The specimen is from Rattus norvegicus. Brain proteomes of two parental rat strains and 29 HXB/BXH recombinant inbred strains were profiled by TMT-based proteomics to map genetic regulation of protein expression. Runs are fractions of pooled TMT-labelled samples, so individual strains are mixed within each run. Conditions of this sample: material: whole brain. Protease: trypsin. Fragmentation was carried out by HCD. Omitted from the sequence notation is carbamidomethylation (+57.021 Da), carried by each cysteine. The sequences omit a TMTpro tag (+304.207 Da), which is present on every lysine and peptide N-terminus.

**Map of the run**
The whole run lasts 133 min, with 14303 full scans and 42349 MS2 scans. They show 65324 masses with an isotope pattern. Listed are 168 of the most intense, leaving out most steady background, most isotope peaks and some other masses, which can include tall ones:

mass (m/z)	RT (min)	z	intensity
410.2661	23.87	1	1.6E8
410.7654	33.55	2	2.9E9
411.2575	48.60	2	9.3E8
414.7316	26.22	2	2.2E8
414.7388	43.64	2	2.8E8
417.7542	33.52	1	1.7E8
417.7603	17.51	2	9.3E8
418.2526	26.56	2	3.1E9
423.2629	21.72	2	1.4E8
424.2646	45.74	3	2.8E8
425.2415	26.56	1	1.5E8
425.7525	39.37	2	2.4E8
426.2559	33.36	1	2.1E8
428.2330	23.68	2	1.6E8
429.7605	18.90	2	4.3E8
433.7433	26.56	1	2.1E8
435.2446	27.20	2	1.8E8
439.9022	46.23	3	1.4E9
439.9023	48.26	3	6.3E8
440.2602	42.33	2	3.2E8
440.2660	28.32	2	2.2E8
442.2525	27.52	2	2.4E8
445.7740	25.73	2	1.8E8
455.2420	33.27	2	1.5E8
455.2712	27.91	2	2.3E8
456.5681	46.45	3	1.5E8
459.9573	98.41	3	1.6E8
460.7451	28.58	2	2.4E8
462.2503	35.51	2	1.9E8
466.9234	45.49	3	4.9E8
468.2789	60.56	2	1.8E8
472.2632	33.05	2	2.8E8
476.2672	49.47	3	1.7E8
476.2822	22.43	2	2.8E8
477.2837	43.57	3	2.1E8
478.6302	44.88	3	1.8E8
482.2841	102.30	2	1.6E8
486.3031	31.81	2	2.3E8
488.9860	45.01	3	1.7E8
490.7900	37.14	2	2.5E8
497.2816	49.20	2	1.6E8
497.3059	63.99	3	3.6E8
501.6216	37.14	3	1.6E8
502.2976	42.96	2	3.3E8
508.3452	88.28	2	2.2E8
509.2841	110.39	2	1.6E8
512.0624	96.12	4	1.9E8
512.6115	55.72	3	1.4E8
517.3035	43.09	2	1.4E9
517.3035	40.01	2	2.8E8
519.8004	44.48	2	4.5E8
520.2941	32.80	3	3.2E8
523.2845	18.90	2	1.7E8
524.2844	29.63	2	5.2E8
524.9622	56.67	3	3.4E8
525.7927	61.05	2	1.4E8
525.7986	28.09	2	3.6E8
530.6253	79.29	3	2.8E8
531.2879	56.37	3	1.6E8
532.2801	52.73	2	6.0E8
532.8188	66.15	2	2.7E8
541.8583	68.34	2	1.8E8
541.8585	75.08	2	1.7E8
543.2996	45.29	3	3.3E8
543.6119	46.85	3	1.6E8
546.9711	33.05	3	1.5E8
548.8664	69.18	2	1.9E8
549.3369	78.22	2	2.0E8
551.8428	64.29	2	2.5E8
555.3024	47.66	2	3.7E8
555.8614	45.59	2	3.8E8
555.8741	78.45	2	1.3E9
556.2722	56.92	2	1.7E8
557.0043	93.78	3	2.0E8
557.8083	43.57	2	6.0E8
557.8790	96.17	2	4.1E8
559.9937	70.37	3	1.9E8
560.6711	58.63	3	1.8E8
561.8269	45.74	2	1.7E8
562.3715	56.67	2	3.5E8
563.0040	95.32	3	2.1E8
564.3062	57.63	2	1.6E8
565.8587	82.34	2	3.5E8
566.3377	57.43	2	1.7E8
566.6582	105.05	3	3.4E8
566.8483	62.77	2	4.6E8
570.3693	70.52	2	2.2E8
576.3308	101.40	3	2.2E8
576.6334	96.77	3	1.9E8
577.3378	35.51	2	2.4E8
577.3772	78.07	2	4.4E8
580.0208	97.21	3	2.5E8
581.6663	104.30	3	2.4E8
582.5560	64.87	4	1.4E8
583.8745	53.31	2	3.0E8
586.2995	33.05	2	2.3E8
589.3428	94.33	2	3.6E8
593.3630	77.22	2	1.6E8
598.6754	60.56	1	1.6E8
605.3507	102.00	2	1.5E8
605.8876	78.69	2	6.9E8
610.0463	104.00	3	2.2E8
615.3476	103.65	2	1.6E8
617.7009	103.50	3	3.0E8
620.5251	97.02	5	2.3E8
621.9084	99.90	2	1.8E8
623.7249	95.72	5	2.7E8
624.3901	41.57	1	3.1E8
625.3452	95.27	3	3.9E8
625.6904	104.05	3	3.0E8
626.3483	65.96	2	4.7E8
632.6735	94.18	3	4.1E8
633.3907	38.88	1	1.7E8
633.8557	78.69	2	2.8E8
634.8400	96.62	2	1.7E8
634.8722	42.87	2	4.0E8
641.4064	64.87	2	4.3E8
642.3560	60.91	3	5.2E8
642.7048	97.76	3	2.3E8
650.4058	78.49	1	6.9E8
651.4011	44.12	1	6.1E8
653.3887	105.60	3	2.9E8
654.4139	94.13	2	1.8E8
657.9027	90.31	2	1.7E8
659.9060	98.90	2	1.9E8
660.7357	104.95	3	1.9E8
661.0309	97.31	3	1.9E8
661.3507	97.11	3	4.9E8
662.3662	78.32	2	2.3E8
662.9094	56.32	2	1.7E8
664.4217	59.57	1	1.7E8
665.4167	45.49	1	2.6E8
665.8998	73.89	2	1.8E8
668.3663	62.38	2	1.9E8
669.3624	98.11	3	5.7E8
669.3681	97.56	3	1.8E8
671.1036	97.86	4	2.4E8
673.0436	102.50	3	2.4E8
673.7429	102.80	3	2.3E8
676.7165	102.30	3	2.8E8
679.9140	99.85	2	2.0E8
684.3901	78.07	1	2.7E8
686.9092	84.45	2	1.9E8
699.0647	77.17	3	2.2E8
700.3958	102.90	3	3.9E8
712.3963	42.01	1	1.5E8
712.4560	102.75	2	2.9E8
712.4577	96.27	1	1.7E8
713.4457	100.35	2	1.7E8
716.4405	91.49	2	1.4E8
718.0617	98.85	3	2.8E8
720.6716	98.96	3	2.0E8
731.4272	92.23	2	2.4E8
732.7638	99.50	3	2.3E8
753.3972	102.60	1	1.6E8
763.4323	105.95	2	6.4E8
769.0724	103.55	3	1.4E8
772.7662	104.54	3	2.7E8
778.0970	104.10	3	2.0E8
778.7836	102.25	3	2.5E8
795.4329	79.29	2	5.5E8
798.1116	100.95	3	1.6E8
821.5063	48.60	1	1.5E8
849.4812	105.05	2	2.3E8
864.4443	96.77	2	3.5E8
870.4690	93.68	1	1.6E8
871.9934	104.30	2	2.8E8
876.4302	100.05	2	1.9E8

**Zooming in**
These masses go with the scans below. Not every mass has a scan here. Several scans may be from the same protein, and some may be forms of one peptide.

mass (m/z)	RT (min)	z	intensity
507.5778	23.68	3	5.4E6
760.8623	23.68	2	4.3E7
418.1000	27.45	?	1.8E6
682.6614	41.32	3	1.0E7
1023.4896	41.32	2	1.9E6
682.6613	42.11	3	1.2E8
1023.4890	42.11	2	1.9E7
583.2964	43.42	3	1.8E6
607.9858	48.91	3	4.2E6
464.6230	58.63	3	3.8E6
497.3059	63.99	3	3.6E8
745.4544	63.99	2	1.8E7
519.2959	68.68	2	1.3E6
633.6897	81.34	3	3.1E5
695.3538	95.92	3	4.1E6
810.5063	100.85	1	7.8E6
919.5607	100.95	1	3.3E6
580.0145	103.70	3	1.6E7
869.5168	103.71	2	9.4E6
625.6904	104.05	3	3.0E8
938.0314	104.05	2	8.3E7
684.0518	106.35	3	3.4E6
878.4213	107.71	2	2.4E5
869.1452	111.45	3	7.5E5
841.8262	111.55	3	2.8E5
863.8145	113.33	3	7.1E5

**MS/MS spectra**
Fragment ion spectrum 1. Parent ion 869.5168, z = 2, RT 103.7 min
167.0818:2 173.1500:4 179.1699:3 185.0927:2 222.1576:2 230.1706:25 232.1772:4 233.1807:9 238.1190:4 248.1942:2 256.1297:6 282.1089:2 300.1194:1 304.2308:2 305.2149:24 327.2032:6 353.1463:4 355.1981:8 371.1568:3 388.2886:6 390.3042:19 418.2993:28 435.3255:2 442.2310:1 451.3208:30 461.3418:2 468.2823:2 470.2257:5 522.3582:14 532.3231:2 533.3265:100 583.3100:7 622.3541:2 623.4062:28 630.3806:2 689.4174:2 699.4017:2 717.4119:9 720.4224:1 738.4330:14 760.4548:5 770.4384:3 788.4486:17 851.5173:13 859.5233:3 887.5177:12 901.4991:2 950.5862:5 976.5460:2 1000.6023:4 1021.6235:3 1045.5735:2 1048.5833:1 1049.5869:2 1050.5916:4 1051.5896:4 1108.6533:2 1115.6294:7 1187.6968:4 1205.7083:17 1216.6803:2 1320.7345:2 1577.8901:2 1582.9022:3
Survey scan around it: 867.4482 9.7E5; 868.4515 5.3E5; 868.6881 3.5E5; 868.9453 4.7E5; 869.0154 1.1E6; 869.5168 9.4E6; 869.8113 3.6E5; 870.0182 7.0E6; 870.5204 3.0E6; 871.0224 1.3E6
Assignment: LDPSAVLDTAK
P(correct): 99%
Protein: Leucine-rich PPR motif-containing protein, mitochondrial (Lrpprc, Q5SGE0)
Explained peaks:
- int PS-H2O, 167.0818
- int PS, 185.0927
- int PSA-H2O, 238.1190
- int PSA, 256.1297
- int DPS-H2O, 282.1089
- int DPS, 300.1194
- whole tag, 305.2149
- int PSAV, 355.1981
- int DPSA, 371.1568
- a1+, 390.3042
- b1+, 418.2993
- y1+, 451.3208
- int PSAVL, 468.2823
- y2+, 522.3582
- b2+, 533.3265
- int PSAVLD, 583.3100
- y3+, 623.4062
- b3+, 630.3806
- a4+, 689.4174
- b4-H2O+, 699.4017
- b4+, 717.4119
- y4-H2O+, 720.4224
- y4+, 738.4330
- a5+, 760.4548
- b5-H2O+, 770.4384
- b5+, 788.4486
- y5+, 851.5173
- a6+, 859.5233
- b6+, 887.5177
- y6+, 950.5862
- b7+, 1000.6023
- y7+, 1021.6235
- y8+, 1108.6533
- b8+, 1115.6294
- y9-H2O+, 1187.6968
- y9+, 1205.7083
- b9+, 1216.6803
- y10+, 1320.7345

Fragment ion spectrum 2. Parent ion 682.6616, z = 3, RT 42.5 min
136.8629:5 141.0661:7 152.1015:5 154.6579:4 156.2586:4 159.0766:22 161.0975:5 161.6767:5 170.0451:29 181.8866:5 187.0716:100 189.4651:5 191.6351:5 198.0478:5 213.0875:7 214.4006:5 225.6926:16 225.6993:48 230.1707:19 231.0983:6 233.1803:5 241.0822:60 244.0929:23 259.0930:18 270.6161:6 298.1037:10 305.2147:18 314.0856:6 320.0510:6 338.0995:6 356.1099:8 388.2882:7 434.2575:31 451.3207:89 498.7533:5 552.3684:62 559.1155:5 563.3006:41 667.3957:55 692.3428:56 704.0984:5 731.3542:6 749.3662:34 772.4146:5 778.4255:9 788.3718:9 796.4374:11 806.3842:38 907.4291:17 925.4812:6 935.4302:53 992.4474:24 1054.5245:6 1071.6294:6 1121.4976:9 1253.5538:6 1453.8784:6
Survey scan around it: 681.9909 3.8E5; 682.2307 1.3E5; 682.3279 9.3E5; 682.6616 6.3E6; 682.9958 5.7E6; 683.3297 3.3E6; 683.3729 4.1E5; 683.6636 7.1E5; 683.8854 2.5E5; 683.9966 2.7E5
Assignment: EEEGGEGEEEDTK
P(correct): 99%
Protein: Neurofilament light polypeptide (Nefl, P19527)
Explained peaks:
- int EG-CO, 159.0766
- int EG, 187.0716
- int EE-CO, 231.0983
- int EE-H2O, 241.0822
- int EGG, 244.0929
- int EE, 259.0930
- whole tag, 305.2147
- b1+, 434.2575
- y1+, 451.3207
- y2+, 552.3684
- b2+, 563.3006
- y3+, 667.3957
- b3+, 692.3428
- b4-H2O+, 731.3542
- b4+, 749.3662
- y4-H2O+, 778.4255
- b5-H2O+, 788.3718
- y4+, 796.4374
- b5+, 806.3842
- a6+, 907.4291
- y5+, 925.4812
- b6+, 935.4302
- b7+, 992.4474
- y6+, 1054.5245
- b8+, 1121.4976

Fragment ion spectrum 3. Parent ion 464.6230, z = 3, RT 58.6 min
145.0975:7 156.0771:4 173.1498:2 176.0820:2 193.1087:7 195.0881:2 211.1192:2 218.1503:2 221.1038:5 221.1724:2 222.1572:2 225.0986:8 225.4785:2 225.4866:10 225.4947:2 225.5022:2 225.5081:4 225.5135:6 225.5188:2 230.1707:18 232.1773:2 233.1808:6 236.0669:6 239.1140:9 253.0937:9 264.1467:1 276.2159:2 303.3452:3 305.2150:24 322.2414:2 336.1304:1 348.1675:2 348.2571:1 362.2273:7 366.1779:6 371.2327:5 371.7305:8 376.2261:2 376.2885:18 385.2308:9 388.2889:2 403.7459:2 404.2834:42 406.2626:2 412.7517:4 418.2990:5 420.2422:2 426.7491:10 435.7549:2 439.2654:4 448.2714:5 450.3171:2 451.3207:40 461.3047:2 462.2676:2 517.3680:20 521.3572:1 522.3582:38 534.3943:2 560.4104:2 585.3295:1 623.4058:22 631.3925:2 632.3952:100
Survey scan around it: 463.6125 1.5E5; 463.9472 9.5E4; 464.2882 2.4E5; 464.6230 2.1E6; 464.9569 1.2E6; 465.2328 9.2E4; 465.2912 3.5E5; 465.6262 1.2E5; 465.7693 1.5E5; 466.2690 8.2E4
Assignment: VLDHTAK
P(correct): 95%
Protein: Sacsin (Sacs, D4A1D3)
Explained peaks:
- int HT-CO, 211.1192
- int HT-H2O, 221.1038
- int DH-CO, 225.0986
- int HT, 239.1140
- int DH, 253.0937
- whole tag, 305.2150
- int LDH, 366.1779
- y4-H2O++, 371.7305
- b4-H2O++, 376.2261
- a1+, 376.2885
- b4++, 385.2308
- b1+, 404.2834
- b5-H2O++, 426.7491
- b5++, 435.7549
- y1+, 451.3207
- b6-H2O++, 462.2676
- b2+, 517.3680
- y2+, 522.3582
- y3+, 623.4058
- b3+, 632.3952

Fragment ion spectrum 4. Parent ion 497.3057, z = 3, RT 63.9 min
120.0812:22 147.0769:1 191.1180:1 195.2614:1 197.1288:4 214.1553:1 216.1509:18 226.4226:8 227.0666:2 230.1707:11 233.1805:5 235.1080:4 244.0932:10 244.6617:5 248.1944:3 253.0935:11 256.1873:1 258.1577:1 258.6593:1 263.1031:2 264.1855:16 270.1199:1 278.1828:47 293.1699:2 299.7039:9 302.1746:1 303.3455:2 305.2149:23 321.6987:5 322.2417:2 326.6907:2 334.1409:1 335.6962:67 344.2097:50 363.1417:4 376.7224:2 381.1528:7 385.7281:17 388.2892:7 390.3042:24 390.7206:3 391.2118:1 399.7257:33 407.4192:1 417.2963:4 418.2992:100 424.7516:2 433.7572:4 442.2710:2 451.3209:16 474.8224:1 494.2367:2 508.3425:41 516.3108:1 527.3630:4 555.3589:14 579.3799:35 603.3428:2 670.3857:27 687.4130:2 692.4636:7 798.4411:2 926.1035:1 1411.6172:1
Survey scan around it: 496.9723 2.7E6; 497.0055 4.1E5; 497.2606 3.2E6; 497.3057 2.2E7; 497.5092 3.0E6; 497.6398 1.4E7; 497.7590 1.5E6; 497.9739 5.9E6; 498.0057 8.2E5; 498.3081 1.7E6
Assignment: LHDQLAGK
P(correct): 99%
Protein: Phosphatidylethanolamine-binding protein 1 (Pebp1, P31044)
Explained peaks:
- int DQ, 244.0932
- int HD, 253.0935
- b2++, 278.1828
- whole tag, 305.2149
- b3-H2O++, 326.6907
- b3++, 335.6962
- int HDQ, 381.1528
- a1+, 390.3042
- b4-H2O++, 390.7206
- b4-NH3++, 391.2118
- b4++, 399.7257
- b1+, 418.2992
- y1+, 451.3209
- int HDQL, 494.2367
- y2+, 508.3425
- a2+, 527.3630
- b2+, 555.3589
- y3+, 579.3799
- b3+, 670.3857
- y4+, 692.4636
- b4+, 798.4411

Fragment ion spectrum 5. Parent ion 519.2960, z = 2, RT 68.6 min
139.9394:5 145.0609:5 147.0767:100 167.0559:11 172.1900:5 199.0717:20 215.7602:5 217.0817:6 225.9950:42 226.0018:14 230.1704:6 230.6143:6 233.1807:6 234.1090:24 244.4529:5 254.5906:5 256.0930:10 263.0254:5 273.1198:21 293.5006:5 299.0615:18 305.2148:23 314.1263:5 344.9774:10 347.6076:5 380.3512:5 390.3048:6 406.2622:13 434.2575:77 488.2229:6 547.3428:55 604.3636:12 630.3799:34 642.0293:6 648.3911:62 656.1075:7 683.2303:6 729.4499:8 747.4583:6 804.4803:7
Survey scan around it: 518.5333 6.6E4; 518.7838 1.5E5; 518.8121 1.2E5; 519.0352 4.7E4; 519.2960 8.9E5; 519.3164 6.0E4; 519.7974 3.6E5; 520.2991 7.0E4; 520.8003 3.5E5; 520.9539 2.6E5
Assignment: ELTVGSQ
P(correct): 99%
Protein: Nuclear pore complex protein Nup98-Nup96 (Nup98, P49793)
Explained peaks:
- int GS, 145.0609
- y1+, 147.0767
- y2-NH3+, 217.0817
- y2+, 234.1090
- y3-H2O+, 273.1198
- whole tag, 305.2148
- a1+, 406.2622
- b1+, 434.2575
- b2+, 547.3428
- b3-H2O+, 630.3799
- b3+, 648.3911
- b4-H2O+, 729.4499
- b4+, 747.4583
- b5+, 804.4803

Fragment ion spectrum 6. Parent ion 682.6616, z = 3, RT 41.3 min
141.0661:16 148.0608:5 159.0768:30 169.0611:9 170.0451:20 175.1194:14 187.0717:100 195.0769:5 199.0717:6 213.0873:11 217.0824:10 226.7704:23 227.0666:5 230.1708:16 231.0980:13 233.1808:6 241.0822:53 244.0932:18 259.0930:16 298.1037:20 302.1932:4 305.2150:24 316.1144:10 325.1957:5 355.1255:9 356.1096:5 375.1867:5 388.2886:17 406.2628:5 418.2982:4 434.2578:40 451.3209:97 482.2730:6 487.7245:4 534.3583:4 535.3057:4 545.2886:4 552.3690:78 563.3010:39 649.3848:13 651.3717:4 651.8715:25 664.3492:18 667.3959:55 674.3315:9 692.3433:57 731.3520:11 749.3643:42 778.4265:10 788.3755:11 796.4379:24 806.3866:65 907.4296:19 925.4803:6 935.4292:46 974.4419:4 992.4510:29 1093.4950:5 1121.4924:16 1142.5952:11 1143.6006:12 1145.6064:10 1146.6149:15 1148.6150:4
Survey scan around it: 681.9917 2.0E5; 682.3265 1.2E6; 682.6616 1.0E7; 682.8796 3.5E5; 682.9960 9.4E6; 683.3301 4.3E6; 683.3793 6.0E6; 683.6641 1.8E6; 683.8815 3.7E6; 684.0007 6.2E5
Same precursor as scan 2. Recurring here: that scan's b6+, b7+, b8+, y1+, y2+, y3+, y4+ and y5+.
Assignment: EEEGGEGEEEDTK
P(correct): 99%
Protein: Neurofilament light polypeptide (Nefl, P19527)
Explained peaks:
- int EG-CO, 159.0768
- int EG-H2O, 169.0611
- int EG, 187.0717
- int DT-H2O, 199.0717
- int DT, 217.0824
- int EE-CO, 231.0980
- int EE-H2O, 241.0822
- int EGG, 244.0932
- int EE, 259.0930
- int EEG-H2O, 298.1037
- whole tag, 305.2150
- int EEG, 316.1144
- y3-H2O++, 325.1957
- a1+, 406.2628
- b1+, 434.2578
- y1+, 451.3209
- y2-H2O+, 534.3583
- a2+, 535.3057
- b2-H2O+, 545.2886
- y2+, 552.3690
- b2+, 563.3010
- y3-H2O+, 649.3848
- a3+, 664.3492
- y3+, 667.3959
- b3-H2O+, 674.3315
- b3+, 692.3433
- b4-H2O+, 731.3520
- b4+, 749.3643
- y4-H2O+, 778.4265
- b5-H2O+, 788.3755
- y4+, 796.4379
- b5+, 806.3866
- a6+, 907.4296
- y5+, 925.4803
- b6+, 935.4292
- b7-H2O+, 974.4419
- b7+, 992.4510
- a8+, 1093.4950
- b8+, 1121.4924

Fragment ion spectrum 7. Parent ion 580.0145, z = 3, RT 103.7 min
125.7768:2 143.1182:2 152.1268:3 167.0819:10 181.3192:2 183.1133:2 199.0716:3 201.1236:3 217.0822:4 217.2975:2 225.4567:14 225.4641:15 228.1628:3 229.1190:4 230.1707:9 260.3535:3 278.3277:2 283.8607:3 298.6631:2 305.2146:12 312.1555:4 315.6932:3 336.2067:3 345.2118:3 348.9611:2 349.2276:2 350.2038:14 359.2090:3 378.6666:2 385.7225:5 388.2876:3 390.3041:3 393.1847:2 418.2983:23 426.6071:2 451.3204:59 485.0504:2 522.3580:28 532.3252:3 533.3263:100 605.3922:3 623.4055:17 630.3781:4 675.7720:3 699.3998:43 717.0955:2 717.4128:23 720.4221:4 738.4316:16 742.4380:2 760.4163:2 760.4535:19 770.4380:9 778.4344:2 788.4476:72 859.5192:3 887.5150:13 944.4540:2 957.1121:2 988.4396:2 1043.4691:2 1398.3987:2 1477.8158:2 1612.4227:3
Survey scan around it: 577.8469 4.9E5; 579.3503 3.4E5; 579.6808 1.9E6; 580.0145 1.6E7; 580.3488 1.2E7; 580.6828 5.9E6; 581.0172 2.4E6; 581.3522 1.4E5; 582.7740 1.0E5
Same neutral mass as scan 1, at another charge and at about the same time. The peaks in common include scan 1's b3+, b4+, b5+, b6+, y1+, y2+, y3+ and y4+.
Assignment: LDPSAVLDTAK
P(correct): 99%
Protein: Leucine-rich PPR motif-containing protein, mitochondrial (Lrpprc, Q5SGE0)
Explained peaks:
- int DT-H2O, 199.0716
- int LD-CO, 201.1236
- int DT, 217.0822
- int LD, 229.1190
- whole tag, 305.2146
- a1+, 390.3041
- b1+, 418.2983
- y1+, 451.3204
- y2+, 522.3580
- b2+, 533.3263
- y3-H2O+, 605.3922
- y3+, 623.4055
- b3+, 630.3781
- b4-H2O+, 699.3998
- b4+, 717.4128
- y4-H2O+, 720.4221
- y4+, 738.4316
- a5+, 760.4535
- b5-H2O+, 770.4380
- b5+, 788.4476
- a6+, 859.5192
- b6+, 887.5150

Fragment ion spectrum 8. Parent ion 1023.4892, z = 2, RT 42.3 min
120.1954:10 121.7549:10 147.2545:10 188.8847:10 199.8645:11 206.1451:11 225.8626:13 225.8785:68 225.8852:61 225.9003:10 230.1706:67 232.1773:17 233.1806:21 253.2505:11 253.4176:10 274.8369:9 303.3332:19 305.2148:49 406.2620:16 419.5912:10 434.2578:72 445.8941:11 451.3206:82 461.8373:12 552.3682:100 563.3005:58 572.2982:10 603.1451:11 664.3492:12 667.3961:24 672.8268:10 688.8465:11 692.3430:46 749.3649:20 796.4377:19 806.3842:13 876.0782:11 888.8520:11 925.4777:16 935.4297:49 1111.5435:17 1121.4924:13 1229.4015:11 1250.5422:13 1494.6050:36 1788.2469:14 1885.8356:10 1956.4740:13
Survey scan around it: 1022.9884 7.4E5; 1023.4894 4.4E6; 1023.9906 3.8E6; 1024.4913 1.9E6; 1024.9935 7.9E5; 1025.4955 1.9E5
Same neutral mass as scan 2, in a different charge state and at about the same time. Shared peaks include scan 2's b5+, b6+, b8+, y1+, y2+, y3+, y4+ and y5+.
Assignment: EEEGGEGEEEDTK
P(correct): 99%
Protein: Neurofilament light polypeptide (Nefl, P19527)
Explained peaks:
- whole tag, 305.2148
- a1+, 406.2620
- b1+, 434.2578
- y1+, 451.3206
- y2+, 552.3682
- b2+, 563.3005
- a3+, 664.3492
- y3+, 667.3961
- b3+, 692.3430
- b4+, 749.3649
- y4+, 796.4377
- b5+, 806.3842
- y5+, 925.4777
- b6+, 935.4297
- y7+, 1111.5435
- b8+, 1121.4924
- b9+, 1250.5422
- b11+, 1494.6050

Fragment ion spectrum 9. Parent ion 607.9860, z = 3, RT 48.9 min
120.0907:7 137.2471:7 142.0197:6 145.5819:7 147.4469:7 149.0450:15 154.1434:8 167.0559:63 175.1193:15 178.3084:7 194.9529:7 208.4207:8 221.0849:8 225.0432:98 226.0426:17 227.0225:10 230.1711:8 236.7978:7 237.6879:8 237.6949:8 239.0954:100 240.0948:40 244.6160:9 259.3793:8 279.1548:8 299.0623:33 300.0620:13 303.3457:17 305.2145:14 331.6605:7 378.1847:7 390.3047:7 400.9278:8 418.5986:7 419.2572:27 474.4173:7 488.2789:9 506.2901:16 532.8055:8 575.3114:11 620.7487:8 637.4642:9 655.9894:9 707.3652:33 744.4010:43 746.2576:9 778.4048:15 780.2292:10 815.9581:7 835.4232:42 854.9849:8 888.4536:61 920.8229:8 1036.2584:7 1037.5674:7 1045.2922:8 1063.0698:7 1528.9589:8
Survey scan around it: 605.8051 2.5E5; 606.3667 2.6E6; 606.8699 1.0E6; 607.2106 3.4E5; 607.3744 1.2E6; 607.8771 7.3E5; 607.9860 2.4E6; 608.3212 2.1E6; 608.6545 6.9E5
Assignment: NSSNAGVGSPSNTIGR
P(correct): 99%
Protein: Cytoplasmic linker associated protein 1 (Clasp1, F1LNQ9)
Explained peaks:
- y1+, 175.1193
- whole tag, 305.2145
- b1+, 419.2572
- b2-H2O+, 488.2789
- b2+, 506.2901
- b3-H2O+, 575.3114
- b4+, 707.3652
- y7+, 744.4010
- b5+, 778.4048
- b6+, 835.4232
- y9+, 888.4536

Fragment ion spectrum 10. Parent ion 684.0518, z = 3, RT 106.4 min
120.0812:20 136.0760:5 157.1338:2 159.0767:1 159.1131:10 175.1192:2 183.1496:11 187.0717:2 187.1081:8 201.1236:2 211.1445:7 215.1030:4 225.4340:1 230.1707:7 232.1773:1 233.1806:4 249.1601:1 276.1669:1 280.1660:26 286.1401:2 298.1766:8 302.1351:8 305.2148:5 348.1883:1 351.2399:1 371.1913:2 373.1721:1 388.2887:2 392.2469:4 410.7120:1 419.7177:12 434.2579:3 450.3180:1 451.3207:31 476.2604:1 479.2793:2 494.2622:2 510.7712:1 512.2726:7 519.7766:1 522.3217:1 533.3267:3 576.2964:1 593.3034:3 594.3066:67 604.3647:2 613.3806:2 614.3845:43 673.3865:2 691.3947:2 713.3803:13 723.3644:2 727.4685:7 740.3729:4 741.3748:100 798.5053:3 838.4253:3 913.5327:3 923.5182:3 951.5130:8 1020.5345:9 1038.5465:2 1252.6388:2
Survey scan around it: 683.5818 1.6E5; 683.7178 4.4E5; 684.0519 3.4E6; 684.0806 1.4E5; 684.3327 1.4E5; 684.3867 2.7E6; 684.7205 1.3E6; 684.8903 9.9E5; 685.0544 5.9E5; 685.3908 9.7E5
Assignment: SSDFPLSVDAIYK
P(correct): 99%
Protein: Sacsin (Sacs, D4A1D3)
Explained peaks:
- imm(F), 120.0812
- imm(Y), 136.0760
- int DA-CO, 159.0767
- int SV-CO, 159.1131
- int PL-CO, 183.1496
- int DA, 187.0717
- int SV, 187.1081
- int LS, 201.1236
- int PL, 211.1445
- int VD, 215.1030
- int PLS-H2O, 280.1660
- int VDA, 286.1401
- int PLS, 298.1766
- int SVD, 302.1351
- whole tag, 305.2148
- int SVDA, 373.1721
- b1+, 392.2469
- y1+, 451.3207
- b2+, 479.2793
- int PLSVD, 512.2726
- b3-H2O+, 576.2964
- b3+, 594.3066
- y2+, 614.3845
- a4+, 713.3803
- b4-H2O+, 723.3644
- y3+, 727.4685
- b4+, 741.3748
- y4+, 798.5053
- b5+, 838.4253
- y5+, 913.5327
- a6+, 923.5182
- b6+, 951.5130
- b7-H2O+, 1020.5345
- b7+, 1038.5465
- b9+, 1252.6388

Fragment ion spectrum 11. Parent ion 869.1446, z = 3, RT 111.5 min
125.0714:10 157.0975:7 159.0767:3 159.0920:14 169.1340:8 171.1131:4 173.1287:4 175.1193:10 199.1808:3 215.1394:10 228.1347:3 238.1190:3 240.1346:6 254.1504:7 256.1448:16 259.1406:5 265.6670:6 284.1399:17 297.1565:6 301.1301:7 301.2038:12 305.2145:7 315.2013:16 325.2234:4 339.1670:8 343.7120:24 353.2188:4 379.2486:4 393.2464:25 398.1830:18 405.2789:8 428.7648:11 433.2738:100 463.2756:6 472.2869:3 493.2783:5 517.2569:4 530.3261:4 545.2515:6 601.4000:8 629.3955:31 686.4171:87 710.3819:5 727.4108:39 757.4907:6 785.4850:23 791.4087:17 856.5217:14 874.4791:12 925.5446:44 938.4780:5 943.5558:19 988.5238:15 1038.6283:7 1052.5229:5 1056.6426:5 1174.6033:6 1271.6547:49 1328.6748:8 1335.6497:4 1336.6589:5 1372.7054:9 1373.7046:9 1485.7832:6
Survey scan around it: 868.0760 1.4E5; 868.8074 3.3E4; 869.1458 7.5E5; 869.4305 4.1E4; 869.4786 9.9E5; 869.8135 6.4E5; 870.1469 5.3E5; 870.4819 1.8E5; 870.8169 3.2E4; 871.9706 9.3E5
Assignment: QPVGVASIITPWNFPSAM[+15.9949]ITR
P(correct): 99%
Protein: Succinate-semialdehyde dehydrogenase, mitochondrial (Aldh5a1, P51650)
Explained peaks:
- int VG, 157.0975
- int AS, 159.0767
- imm(W), 159.0920
- int VA, 171.1131
- y1+, 175.1193
- int IT, 215.1394
- int GVA, 228.1347
- int PVG, 254.1504
- int PW-CO, 256.1448
- y2-NH3+, 259.1406
- int PW, 284.1399
- int WN, 301.1301
- whole tag, 305.2145
- y6-NH3++, 339.1670
- int PVGV, 353.2188
- int PWN, 398.1830
- a1+, 405.2789
- b1+, 433.2738
- y4-CH4SO+, 472.2869
- b2+, 530.3261
- int PWNF, 545.2515
- a3+, 601.4000
- b3+, 629.3955
- b4+, 686.4171
- y7-CH4SO+, 727.4108
- a5+, 757.4907
- b5+, 785.4850
- y7+, 791.4087
- b6+, 856.5217
- y8-CH4SO+, 874.4791
- b7-H2O+, 925.5446
- y8+, 938.4780
- b7+, 943.5558
- y9-CH4SO+, 988.5238
- b8-H2O+, 1038.6283
- y9+, 1052.5229
- b8+, 1056.6426
- y10-CH4SO+, 1174.6033
- y11-CH4SO+, 1271.6547
- y11+, 1335.6497
- y11+ iso1, 1336.6589
- y12-CH4SO+, 1372.7054
- y12-CH4SO+ iso1, 1373.7046
- y13-CH4SO+, 1485.7832

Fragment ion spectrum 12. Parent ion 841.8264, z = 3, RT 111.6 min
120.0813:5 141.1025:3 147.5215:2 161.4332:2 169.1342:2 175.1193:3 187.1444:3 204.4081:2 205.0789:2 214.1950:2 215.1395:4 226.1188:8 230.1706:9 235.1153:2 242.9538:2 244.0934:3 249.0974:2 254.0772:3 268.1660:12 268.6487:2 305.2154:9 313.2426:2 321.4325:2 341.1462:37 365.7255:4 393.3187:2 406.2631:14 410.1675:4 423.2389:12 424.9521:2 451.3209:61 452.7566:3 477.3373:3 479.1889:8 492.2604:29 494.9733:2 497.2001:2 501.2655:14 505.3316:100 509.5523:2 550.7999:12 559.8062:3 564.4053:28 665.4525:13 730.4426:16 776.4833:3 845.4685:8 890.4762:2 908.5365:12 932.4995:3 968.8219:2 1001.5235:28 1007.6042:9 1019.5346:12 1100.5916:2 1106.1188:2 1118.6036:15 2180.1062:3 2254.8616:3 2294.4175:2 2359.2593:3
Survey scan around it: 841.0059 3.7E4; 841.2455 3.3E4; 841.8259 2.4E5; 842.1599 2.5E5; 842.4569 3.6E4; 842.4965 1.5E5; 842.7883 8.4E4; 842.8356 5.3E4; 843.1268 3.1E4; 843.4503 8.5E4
Assignment: TVPQDSSVIATLVDQTIK
P(correct): 99%
Protein: NAD-dependent protein deacetylase sirtuin-1 (Sirt1, A0A0G2JZ79)
Explained peaks:
- int TL-CO, 187.1444
- int TL, 215.1395
- int PQ, 226.1188
- int QD, 244.0934
- whole tag, 305.2154
- int PQD, 341.1462
- b1+, 406.2631
- y1+, 451.3209
- a2+, 477.3373
- b2+, 505.3316
- y2+, 564.4053
- y3+, 665.4525
- b4+, 730.4426
- y4-NH3+, 776.4833
- b5+, 845.4685
- y5+, 908.5365
- b6+, 932.4995
- b7-H2O+, 1001.5235
- y6+, 1007.6042
- b7+, 1019.5346
- b8-H2O+, 1100.5916
- b8+, 1118.6036

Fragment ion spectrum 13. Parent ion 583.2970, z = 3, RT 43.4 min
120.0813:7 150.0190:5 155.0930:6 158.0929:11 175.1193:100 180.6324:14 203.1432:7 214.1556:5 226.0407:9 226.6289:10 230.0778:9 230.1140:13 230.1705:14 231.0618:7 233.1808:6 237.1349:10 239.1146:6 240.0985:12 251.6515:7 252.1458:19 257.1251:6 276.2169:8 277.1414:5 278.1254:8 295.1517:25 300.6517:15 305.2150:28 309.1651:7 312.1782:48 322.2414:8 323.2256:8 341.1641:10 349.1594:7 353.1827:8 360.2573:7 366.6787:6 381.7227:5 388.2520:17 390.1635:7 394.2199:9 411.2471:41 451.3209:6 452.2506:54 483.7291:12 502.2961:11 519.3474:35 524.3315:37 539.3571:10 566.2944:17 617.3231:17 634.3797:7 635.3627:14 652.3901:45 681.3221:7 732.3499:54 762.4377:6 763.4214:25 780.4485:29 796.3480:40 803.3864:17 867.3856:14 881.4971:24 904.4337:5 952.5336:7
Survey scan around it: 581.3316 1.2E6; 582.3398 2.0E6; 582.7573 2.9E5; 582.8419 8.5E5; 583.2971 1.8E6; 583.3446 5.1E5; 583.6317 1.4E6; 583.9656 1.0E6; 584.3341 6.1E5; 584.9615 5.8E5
Assignment: M[+15.9949]NDDATQQLVHR
P(correct): 99%
Protein: Copine 4 (Cpne4, A0ABK0LVU1)
Explained peaks:
- y1-NH3+, 158.0929
- y1+, 175.1193
- int ND, 230.0778
- int TQ, 230.1140
- int DD, 231.0618
- int VH, 237.1349
- int QQ, 257.1251
- y2-NH3+, 295.1517
- whole tag, 305.2150
- y2+, 312.1782
- y3-NH3+, 394.2199
- y3+, 411.2471
- b1+, 452.2506
- b2-CH4SO+, 502.2961
- y4+, 524.3315
- b2+, 566.2944
- b3-CH4SO+, 617.3231
- y5-NH3+, 635.3627
- y5+, 652.3901
- b3+, 681.3221
- b4-CH4SO+, 732.3499
- y6-NH3+, 763.4214
- y6+, 780.4485
- b4+, 796.3480
- b5-CH4SO+, 803.3864
- b5+, 867.3856
- y7+, 881.4971
- b6-CH4SO+, 904.4337
- y8+, 952.5336

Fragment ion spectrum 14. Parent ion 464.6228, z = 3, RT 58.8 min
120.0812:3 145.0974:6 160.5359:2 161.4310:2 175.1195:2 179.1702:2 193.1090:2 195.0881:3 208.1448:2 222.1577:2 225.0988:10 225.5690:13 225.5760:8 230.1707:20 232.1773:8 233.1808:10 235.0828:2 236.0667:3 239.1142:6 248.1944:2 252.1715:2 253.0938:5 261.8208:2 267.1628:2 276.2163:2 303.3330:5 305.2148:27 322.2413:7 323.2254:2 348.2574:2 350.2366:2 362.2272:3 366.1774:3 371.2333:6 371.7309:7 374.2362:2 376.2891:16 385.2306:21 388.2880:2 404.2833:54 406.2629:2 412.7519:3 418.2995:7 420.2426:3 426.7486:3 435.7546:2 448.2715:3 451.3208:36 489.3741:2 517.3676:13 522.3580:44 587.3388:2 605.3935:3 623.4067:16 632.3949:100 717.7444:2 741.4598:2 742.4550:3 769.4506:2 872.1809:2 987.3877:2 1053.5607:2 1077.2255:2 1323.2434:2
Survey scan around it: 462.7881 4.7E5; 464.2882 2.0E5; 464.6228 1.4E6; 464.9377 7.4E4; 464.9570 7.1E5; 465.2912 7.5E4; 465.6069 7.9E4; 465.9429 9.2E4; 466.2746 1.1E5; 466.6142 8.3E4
The same precursor as scan 3 and at about the same time. Recurring here: scan 3's b1+, b2+, b3+, b4++, b5++, y1+, y2+ and y3+.
Assignment: VLDHTAK
P(correct): 98%
Protein: Sacsin (Sacs, D4A1D3)
Explained peaks:
- int DH-CO, 225.0988
- int HT, 239.1142
- int DH, 253.0938
- whole tag, 305.2148
- int LDH, 366.1774
- y4-H2O++, 371.7309
- a1+, 376.2891
- b4++, 385.2306
- b1+, 404.2833
- b5-H2O++, 426.7486
- b5++, 435.7546
- y1+, 451.3208
- a2+, 489.3741
- b2+, 517.3676
- y2+, 522.3580
- y3-H2O+, 605.3935
- y3+, 623.4067
- b3+, 632.3949
- a4+, 741.4598
- y4-H2O+, 742.4550
- b4+, 769.4506

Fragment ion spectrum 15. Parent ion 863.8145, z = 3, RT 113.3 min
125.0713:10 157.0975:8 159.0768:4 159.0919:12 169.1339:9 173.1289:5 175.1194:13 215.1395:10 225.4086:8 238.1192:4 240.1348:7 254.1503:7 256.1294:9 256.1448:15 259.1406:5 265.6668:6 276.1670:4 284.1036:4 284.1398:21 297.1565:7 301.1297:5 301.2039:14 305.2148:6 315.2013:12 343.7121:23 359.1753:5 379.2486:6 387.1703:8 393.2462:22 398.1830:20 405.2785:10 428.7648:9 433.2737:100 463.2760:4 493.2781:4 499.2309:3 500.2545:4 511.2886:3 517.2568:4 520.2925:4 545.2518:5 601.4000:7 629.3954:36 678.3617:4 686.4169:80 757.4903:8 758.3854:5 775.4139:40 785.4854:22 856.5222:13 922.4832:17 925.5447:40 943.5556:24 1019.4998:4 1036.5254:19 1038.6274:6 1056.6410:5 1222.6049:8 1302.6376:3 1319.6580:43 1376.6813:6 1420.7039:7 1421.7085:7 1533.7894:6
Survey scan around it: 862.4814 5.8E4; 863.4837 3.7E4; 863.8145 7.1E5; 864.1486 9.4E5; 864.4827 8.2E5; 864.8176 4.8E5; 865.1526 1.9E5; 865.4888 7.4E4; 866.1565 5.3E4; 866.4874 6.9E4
Against scan 11, this peptide measures about 15.99 Da lighter. The peaks in common include that scan's b1+, b3+, b4+, b5+, b6+, b7+, b8+ and y1+. Moved by the same mass: scan 11's y7+ to 775.4139, y8+ to 922.4832, y9+ to 1036.5254, y11+ to 1319.6580.
Assignment: QPVGVASIITPWNFPSAMITR
P(correct): 99%
Protein: Succinate-semialdehyde dehydrogenase, mitochondrial (Aldh5a1, P51650)
Explained peaks:
- int VG, 157.0975
- int AS, 159.0768
- imm(W), 159.0919
- y1+, 175.1194
- int IT, 215.1395
- int PSA-H2O, 238.1192
- int PVG, 254.1503
- int PSA, 256.1294
- int PW-CO, 256.1448
- y2-NH3+, 259.1406
- y2+, 276.1670
- int PW, 284.1398
- int WN, 301.1297
- whole tag, 305.2148
- int PSAM, 387.1703
- int PWN, 398.1830
- a1+, 405.2785
- b1+, 433.2737
- int TPWN, 499.2309
- int PSAMI, 500.2545
- int PVGVAS, 511.2886
- y4+, 520.2925
- int PWNF, 545.2518
- a3+, 601.4000
- b3+, 629.3954
- y6+, 678.3617
- b4+, 686.4169
- a5+, 757.4903
- y7-NH3+, 758.3854
- y7+, 775.4139
- b5+, 785.4854
- b6+, 856.5222
- y8+, 922.4832
- b7-H2O+, 925.5447
- b7+, 943.5556
- y9-NH3+, 1019.4998
- y9+, 1036.5254
- b8-H2O+, 1038.6274
- b8+, 1056.6410
- y10+, 1222.6049
- y11-NH3+, 1302.6376
- y11+, 1319.6580
- y12+, 1420.7039
- y12+ iso1, 1421.7085
- y13+, 1533.7894

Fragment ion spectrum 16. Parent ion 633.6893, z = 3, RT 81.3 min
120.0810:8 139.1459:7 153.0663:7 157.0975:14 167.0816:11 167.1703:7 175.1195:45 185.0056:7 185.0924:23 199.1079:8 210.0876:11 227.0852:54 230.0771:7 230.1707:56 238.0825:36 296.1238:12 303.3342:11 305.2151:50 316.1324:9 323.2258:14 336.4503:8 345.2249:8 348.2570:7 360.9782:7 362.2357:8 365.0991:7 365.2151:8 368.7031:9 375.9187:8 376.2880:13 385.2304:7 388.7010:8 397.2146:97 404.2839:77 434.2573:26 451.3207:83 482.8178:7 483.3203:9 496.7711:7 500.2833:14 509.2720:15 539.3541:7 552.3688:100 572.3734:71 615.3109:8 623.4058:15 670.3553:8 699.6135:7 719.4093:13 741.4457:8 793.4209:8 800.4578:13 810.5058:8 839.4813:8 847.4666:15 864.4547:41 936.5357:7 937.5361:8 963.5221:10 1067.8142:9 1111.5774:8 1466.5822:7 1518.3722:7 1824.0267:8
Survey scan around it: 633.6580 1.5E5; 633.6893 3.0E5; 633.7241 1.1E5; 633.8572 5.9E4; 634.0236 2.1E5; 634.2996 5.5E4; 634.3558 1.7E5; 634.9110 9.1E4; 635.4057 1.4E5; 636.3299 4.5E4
Assignment: GM[+15.9949]LNGAVPSEATK
P(correct): 99%
Protein: Isoform 2 of Sodium- and chloride-dependent glycine transporter 1 (Slc6a9, P28572-1)
Explained peaks:
- whole tag, 305.2151
- b1+, 362.2357
- y1+, 451.3207
- b2+, 509.2720
- y2+, 552.3688
- y3+, 623.4058
- b5+, 793.4209
- b6-CH4SO+, 800.4578
- y5+, 839.4813
- b6+, 864.4547
- y6+, 936.5357
- b7+, 963.5221

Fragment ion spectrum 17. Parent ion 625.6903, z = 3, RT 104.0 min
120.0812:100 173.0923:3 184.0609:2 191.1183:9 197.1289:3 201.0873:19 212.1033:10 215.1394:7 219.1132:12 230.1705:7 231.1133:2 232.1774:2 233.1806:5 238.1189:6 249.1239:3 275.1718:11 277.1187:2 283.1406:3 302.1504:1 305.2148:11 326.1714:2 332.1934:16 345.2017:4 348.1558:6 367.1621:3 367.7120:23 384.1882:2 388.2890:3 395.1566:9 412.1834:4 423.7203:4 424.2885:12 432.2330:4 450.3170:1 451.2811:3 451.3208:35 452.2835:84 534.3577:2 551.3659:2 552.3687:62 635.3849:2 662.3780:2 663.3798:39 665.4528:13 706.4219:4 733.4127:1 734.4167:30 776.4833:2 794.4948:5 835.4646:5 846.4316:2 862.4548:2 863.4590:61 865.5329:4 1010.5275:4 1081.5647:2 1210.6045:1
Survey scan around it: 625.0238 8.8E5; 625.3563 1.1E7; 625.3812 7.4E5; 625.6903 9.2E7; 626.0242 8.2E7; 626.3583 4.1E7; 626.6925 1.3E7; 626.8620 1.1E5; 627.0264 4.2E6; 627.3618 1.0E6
Assignment: FPNAEFAEITK
P(correct): 99%
Protein: Albumin (Alb, P02770)
Explained peaks:
- imm(F), 120.0812
- int AE-CO, 173.0923
- int FA-CO, 191.1183
- int IT-H2O, 197.1289
- int AE, 201.0873
- int PN, 212.1033
- int IT, 215.1394
- int FA, 219.1132
- int EF-CO, 249.1239
- int EF, 277.1187
- int PNA, 283.1406
- whole tag, 305.2148
- int AEF, 348.1558
- int PNAE, 412.1834
- a1+, 424.2885
- y1+, 451.3208
- b1+, 452.2835
- y2-H2O+, 534.3577
- y2+, 552.3687
- a3+, 635.3849
- b3+, 663.3798
- y3+, 665.4528
- a4+, 706.4219
- b4+, 734.4167
- y4-H2O+, 776.4833
- y4+, 794.4948
- a5+, 835.4646
- b5-NH3+, 846.4316
- b5+, 863.4590
- y5+, 865.5329
- b6+, 1010.5275
- b7+, 1081.5647
- b8+, 1210.6045

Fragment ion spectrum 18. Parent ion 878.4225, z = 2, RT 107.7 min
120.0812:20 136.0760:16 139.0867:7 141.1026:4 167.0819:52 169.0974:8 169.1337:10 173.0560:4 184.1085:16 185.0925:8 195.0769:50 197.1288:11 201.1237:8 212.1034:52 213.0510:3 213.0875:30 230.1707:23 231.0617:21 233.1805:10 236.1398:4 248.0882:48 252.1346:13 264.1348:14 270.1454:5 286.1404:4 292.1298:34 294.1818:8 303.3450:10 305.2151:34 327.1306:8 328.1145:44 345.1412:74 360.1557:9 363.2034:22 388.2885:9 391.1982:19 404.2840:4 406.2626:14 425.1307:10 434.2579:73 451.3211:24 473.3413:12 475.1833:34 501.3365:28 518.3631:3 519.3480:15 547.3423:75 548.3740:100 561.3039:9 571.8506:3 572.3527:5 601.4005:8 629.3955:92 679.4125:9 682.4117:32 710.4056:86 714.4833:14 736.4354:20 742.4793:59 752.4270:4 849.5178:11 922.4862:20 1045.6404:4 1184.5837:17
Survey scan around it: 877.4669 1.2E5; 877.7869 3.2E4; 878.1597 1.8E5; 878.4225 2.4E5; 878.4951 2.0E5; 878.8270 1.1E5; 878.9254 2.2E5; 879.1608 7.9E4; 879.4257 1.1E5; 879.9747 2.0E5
Assignment: ELYPDFDLNPND
P(correct): 70%
Also possible: none of these [30%]
Protein: DNA repair protein SWI5 homolog (Swi5, Q63ZV7), if the peptide is right
Explained peaks:
- imm(F), 120.0812
- imm(Y), 136.0760
- y2-NH3+, 231.0617
- y2+, 248.0882
- whole tag, 305.2151
- y3-H2O+, 327.1306
- y3-NH3+, 328.1145
- y3+, 345.1412
- int PDF, 360.1557
- a1+, 406.2626
- b1+, 434.2579
- int PDFD, 475.1833
- a2+, 519.3480
- b2+, 547.3423
- a3+, 682.4117
- b3+, 710.4056
- b5+, 922.4862
- b7+, 1184.5837

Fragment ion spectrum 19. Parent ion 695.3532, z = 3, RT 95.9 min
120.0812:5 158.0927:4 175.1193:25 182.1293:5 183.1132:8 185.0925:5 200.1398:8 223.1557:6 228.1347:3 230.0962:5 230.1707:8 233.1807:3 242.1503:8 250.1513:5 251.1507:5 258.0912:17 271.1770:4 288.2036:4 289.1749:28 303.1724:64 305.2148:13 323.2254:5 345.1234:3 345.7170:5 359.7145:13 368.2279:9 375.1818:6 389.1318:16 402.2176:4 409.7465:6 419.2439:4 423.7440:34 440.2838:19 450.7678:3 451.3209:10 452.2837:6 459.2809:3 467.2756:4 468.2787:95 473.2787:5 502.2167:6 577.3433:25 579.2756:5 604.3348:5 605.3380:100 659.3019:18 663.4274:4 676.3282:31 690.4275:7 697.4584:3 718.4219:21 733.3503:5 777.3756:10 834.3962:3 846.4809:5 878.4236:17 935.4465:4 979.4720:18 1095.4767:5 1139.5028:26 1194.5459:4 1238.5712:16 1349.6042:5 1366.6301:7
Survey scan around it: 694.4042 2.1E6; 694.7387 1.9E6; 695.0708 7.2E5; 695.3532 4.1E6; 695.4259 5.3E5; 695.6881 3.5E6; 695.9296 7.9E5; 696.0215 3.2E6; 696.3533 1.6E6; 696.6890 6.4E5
Assignment: YHIQVCTTTPCMLR
P(correct): 99%
Protein: NADH dehydrogenase [ubiquinone] flavoprotein 2, mitochondrial (Ndufv2, P19234)
Explained peaks:
- y1-NH3+, 158.0927
- y1+, 175.1193
- int QV-CO, 200.1398
- int HI-CO, 223.1557
- int QV, 228.1347
- int PC-CO, 230.0962
- int IQ, 242.1503
- int HI, 251.1507
- int PC, 258.0912
- y2-NH3+, 271.1770
- y2+, 288.2036
- b2++, 303.1724
- whole tag, 305.2148
- b3++, 359.7145
- int PCM, 389.1318
- y3-NH3+, 402.2176
- y3+, 419.2439
- b4++, 423.7440
- a1+, 440.2838
- b1+, 468.2787
- b5++, 473.2787
- int PCML, 502.2167
- a2+, 577.3433
- y4+, 579.2756
- b2+, 605.3380
- y5-NH3+, 659.3019
- y5+, 676.3282
- a3+, 690.4275
- b3+, 718.4219
- y6+, 777.3756
- b4+, 846.4809
- y7+, 878.4236
- y8+, 979.4720
- y9+, 1139.5028
- y10+, 1238.5712
- y11-NH3+, 1349.6042
- y11+, 1366.6301

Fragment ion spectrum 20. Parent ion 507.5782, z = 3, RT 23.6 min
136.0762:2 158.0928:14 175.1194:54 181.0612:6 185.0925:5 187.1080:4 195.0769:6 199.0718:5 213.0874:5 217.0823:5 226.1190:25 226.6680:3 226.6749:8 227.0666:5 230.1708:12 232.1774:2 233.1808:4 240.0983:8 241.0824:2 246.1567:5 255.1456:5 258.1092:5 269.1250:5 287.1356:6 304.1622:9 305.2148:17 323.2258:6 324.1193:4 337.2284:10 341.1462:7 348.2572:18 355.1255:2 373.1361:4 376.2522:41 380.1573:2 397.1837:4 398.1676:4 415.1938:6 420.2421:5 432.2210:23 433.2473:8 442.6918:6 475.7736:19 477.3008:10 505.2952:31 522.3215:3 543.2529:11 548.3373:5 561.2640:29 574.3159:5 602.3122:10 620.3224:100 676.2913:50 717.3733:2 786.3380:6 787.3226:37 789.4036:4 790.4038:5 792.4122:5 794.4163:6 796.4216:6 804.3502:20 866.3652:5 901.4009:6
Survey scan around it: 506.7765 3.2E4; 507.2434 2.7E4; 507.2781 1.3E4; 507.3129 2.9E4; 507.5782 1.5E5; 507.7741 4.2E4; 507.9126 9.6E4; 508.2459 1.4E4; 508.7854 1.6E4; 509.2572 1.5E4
Assignment: AEDPQDEQER
P(correct): 99%
Protein: Ankyrin 2 (Ank2, A0A0G2KAS9)
Explained peaks:
- y1-NH3+, 158.0928
- y1+, 175.1194
- int DP-CO, 185.0925
- int DP, 213.0874
- int PQ, 226.1190
- int EQ-H2O, 240.0983
- int EQ, 258.1092
- y2-NH3+, 287.1356
- y2+, 304.1622
- whole tag, 305.2148
- int DPQ, 341.1462
- a1+, 348.2572
- int QDE-H2O, 355.1255
- int QDE, 373.1361
- b1+, 376.2522
- y3-NH3+, 415.1938
- y3+, 432.2210
- y7-NH3++, 442.6918
- a2+, 477.3008
- b2+, 505.2952
- y4-H2O+, 543.2529
- y4+, 561.2640
- b3-H2O+, 602.3122
- b3+, 620.3224
- y5+, 676.2913
- b4+, 717.3733
- y6-H2O+, 786.3380
- y6-NH3+, 787.3226
- y6+, 804.3502
- y7+, 901.4009

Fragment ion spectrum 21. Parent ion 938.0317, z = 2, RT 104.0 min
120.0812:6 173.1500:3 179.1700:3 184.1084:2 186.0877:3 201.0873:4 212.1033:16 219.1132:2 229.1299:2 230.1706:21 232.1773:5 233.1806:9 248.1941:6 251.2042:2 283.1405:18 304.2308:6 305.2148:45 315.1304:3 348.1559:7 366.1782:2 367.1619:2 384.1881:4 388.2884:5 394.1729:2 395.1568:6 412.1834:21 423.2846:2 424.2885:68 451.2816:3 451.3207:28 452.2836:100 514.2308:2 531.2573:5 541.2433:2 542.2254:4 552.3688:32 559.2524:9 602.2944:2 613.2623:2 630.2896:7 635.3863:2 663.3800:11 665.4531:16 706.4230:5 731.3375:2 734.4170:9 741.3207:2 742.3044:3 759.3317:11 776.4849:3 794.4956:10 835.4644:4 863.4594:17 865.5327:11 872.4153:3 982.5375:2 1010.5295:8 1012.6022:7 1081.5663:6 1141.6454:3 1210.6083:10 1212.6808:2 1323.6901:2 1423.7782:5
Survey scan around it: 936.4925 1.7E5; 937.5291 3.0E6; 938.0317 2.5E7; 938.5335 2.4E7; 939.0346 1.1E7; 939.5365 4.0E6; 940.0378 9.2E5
Same neutral mass as scan 17, in a different charge state and at about the same time. Recurring here: that scan's b6+, b7+, b8+, y1+, y2+, y3+, y4+ and y5+.
Assignment: FPNAEFAEITK
P(correct): 99%
Protein: Albumin (Alb, P02770)
Explained peaks:
- imm(F), 120.0812
- int PN-CO, 184.1084
- int NA, 186.0877
- int AE, 201.0873
- int PN, 212.1033
- int FA, 219.1132
- int PNA, 283.1405
- whole tag, 305.2148
- int NAE, 315.1304
- int AEF, 348.1559
- int PNAE, 412.1834
- a1+, 424.2885
- y1+, 451.3207
- b1+, 452.2836
- y2+, 552.3688
- int PNAEF, 559.2524
- int PNAEFA, 630.2896
- a3+, 635.3863
- b3+, 663.3800
- y3+, 665.4531
- a4+, 706.4230
- b4+, 734.4170
- y4-H2O+, 776.4849
- y4+, 794.4956
- a5+, 835.4644
- b5+, 863.4594
- y5+, 865.5327
- a6+, 982.5375
- b6+, 1010.5295
- y6+, 1012.6022
- b7+, 1081.5663
- y7+, 1141.6454
- b8+, 1210.6083
- y8+, 1212.6808
- b9+, 1323.6901
- y10+, 1423.7782

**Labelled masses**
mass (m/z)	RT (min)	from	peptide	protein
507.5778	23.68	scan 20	AEDPQDEQER	Ank2
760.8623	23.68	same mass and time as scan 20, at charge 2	AEDPQDEQER	Ank2
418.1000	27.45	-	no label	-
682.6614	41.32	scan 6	EEEGGEGEEEDTK	Nefl
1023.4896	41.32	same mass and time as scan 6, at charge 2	EEEGGEGEEEDTK	Nefl
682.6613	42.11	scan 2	EEEGGEGEEEDTK	Nefl
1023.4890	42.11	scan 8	EEEGGEGEEEDTK	Nefl
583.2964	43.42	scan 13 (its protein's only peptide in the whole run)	M[+15.9949]NDDATQQLVHR	Cpne4 (rests on one peptide)
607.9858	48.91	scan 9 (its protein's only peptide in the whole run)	NSSNAGVGSPSNTIGR	Clasp1 (rests on one peptide)
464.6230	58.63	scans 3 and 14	VLDHTAK	Sacs
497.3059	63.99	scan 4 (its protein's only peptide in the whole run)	LHDQLAGK	Pebp1 (rests on one peptide)
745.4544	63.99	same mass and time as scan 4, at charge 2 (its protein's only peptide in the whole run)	LHDQLAGK	Pebp1 (rests on one peptide)
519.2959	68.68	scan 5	ELTVGSQ	Nup98
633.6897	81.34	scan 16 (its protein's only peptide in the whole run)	GM[+15.9949]LNGAVPSEATK	Slc6a9 (rests on one peptide)
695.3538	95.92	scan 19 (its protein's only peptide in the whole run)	YHIQVCTTTPCMLR	Ndufv2 (rests on one peptide)
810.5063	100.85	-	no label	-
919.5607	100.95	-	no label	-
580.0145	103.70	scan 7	LDPSAVLDTAK	Lrpprc
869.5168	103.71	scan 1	LDPSAVLDTAK	Lrpprc
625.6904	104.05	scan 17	FPNAEFAEITK	Alb
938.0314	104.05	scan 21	FPNAEFAEITK	Alb
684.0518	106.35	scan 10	SSDFPLSVDAIYK	Sacs
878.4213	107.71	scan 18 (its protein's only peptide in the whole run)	ELYPDFDLNPND (uncertain)	Swi5, if the peptide is right (rests on one peptide)
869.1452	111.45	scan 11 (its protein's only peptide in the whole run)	QPVGVASIITPWNFPSAM[+15.9949]ITR	Aldh5a1 (rests on one peptide)
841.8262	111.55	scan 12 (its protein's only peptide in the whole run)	TVPQDSSVIATLVDQTIK	Sirt1 (rests on one peptide)
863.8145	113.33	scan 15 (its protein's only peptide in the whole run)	QPVGVASIITPWNFPSAMITR	Aldh5a1 (rests on one peptide)

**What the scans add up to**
- Scans 3, 10 and 14: 2 peptides of Sacsin (Sacs, D4A1D3). These scans cover residues 519-531 and 959-965 of its 4590 residues.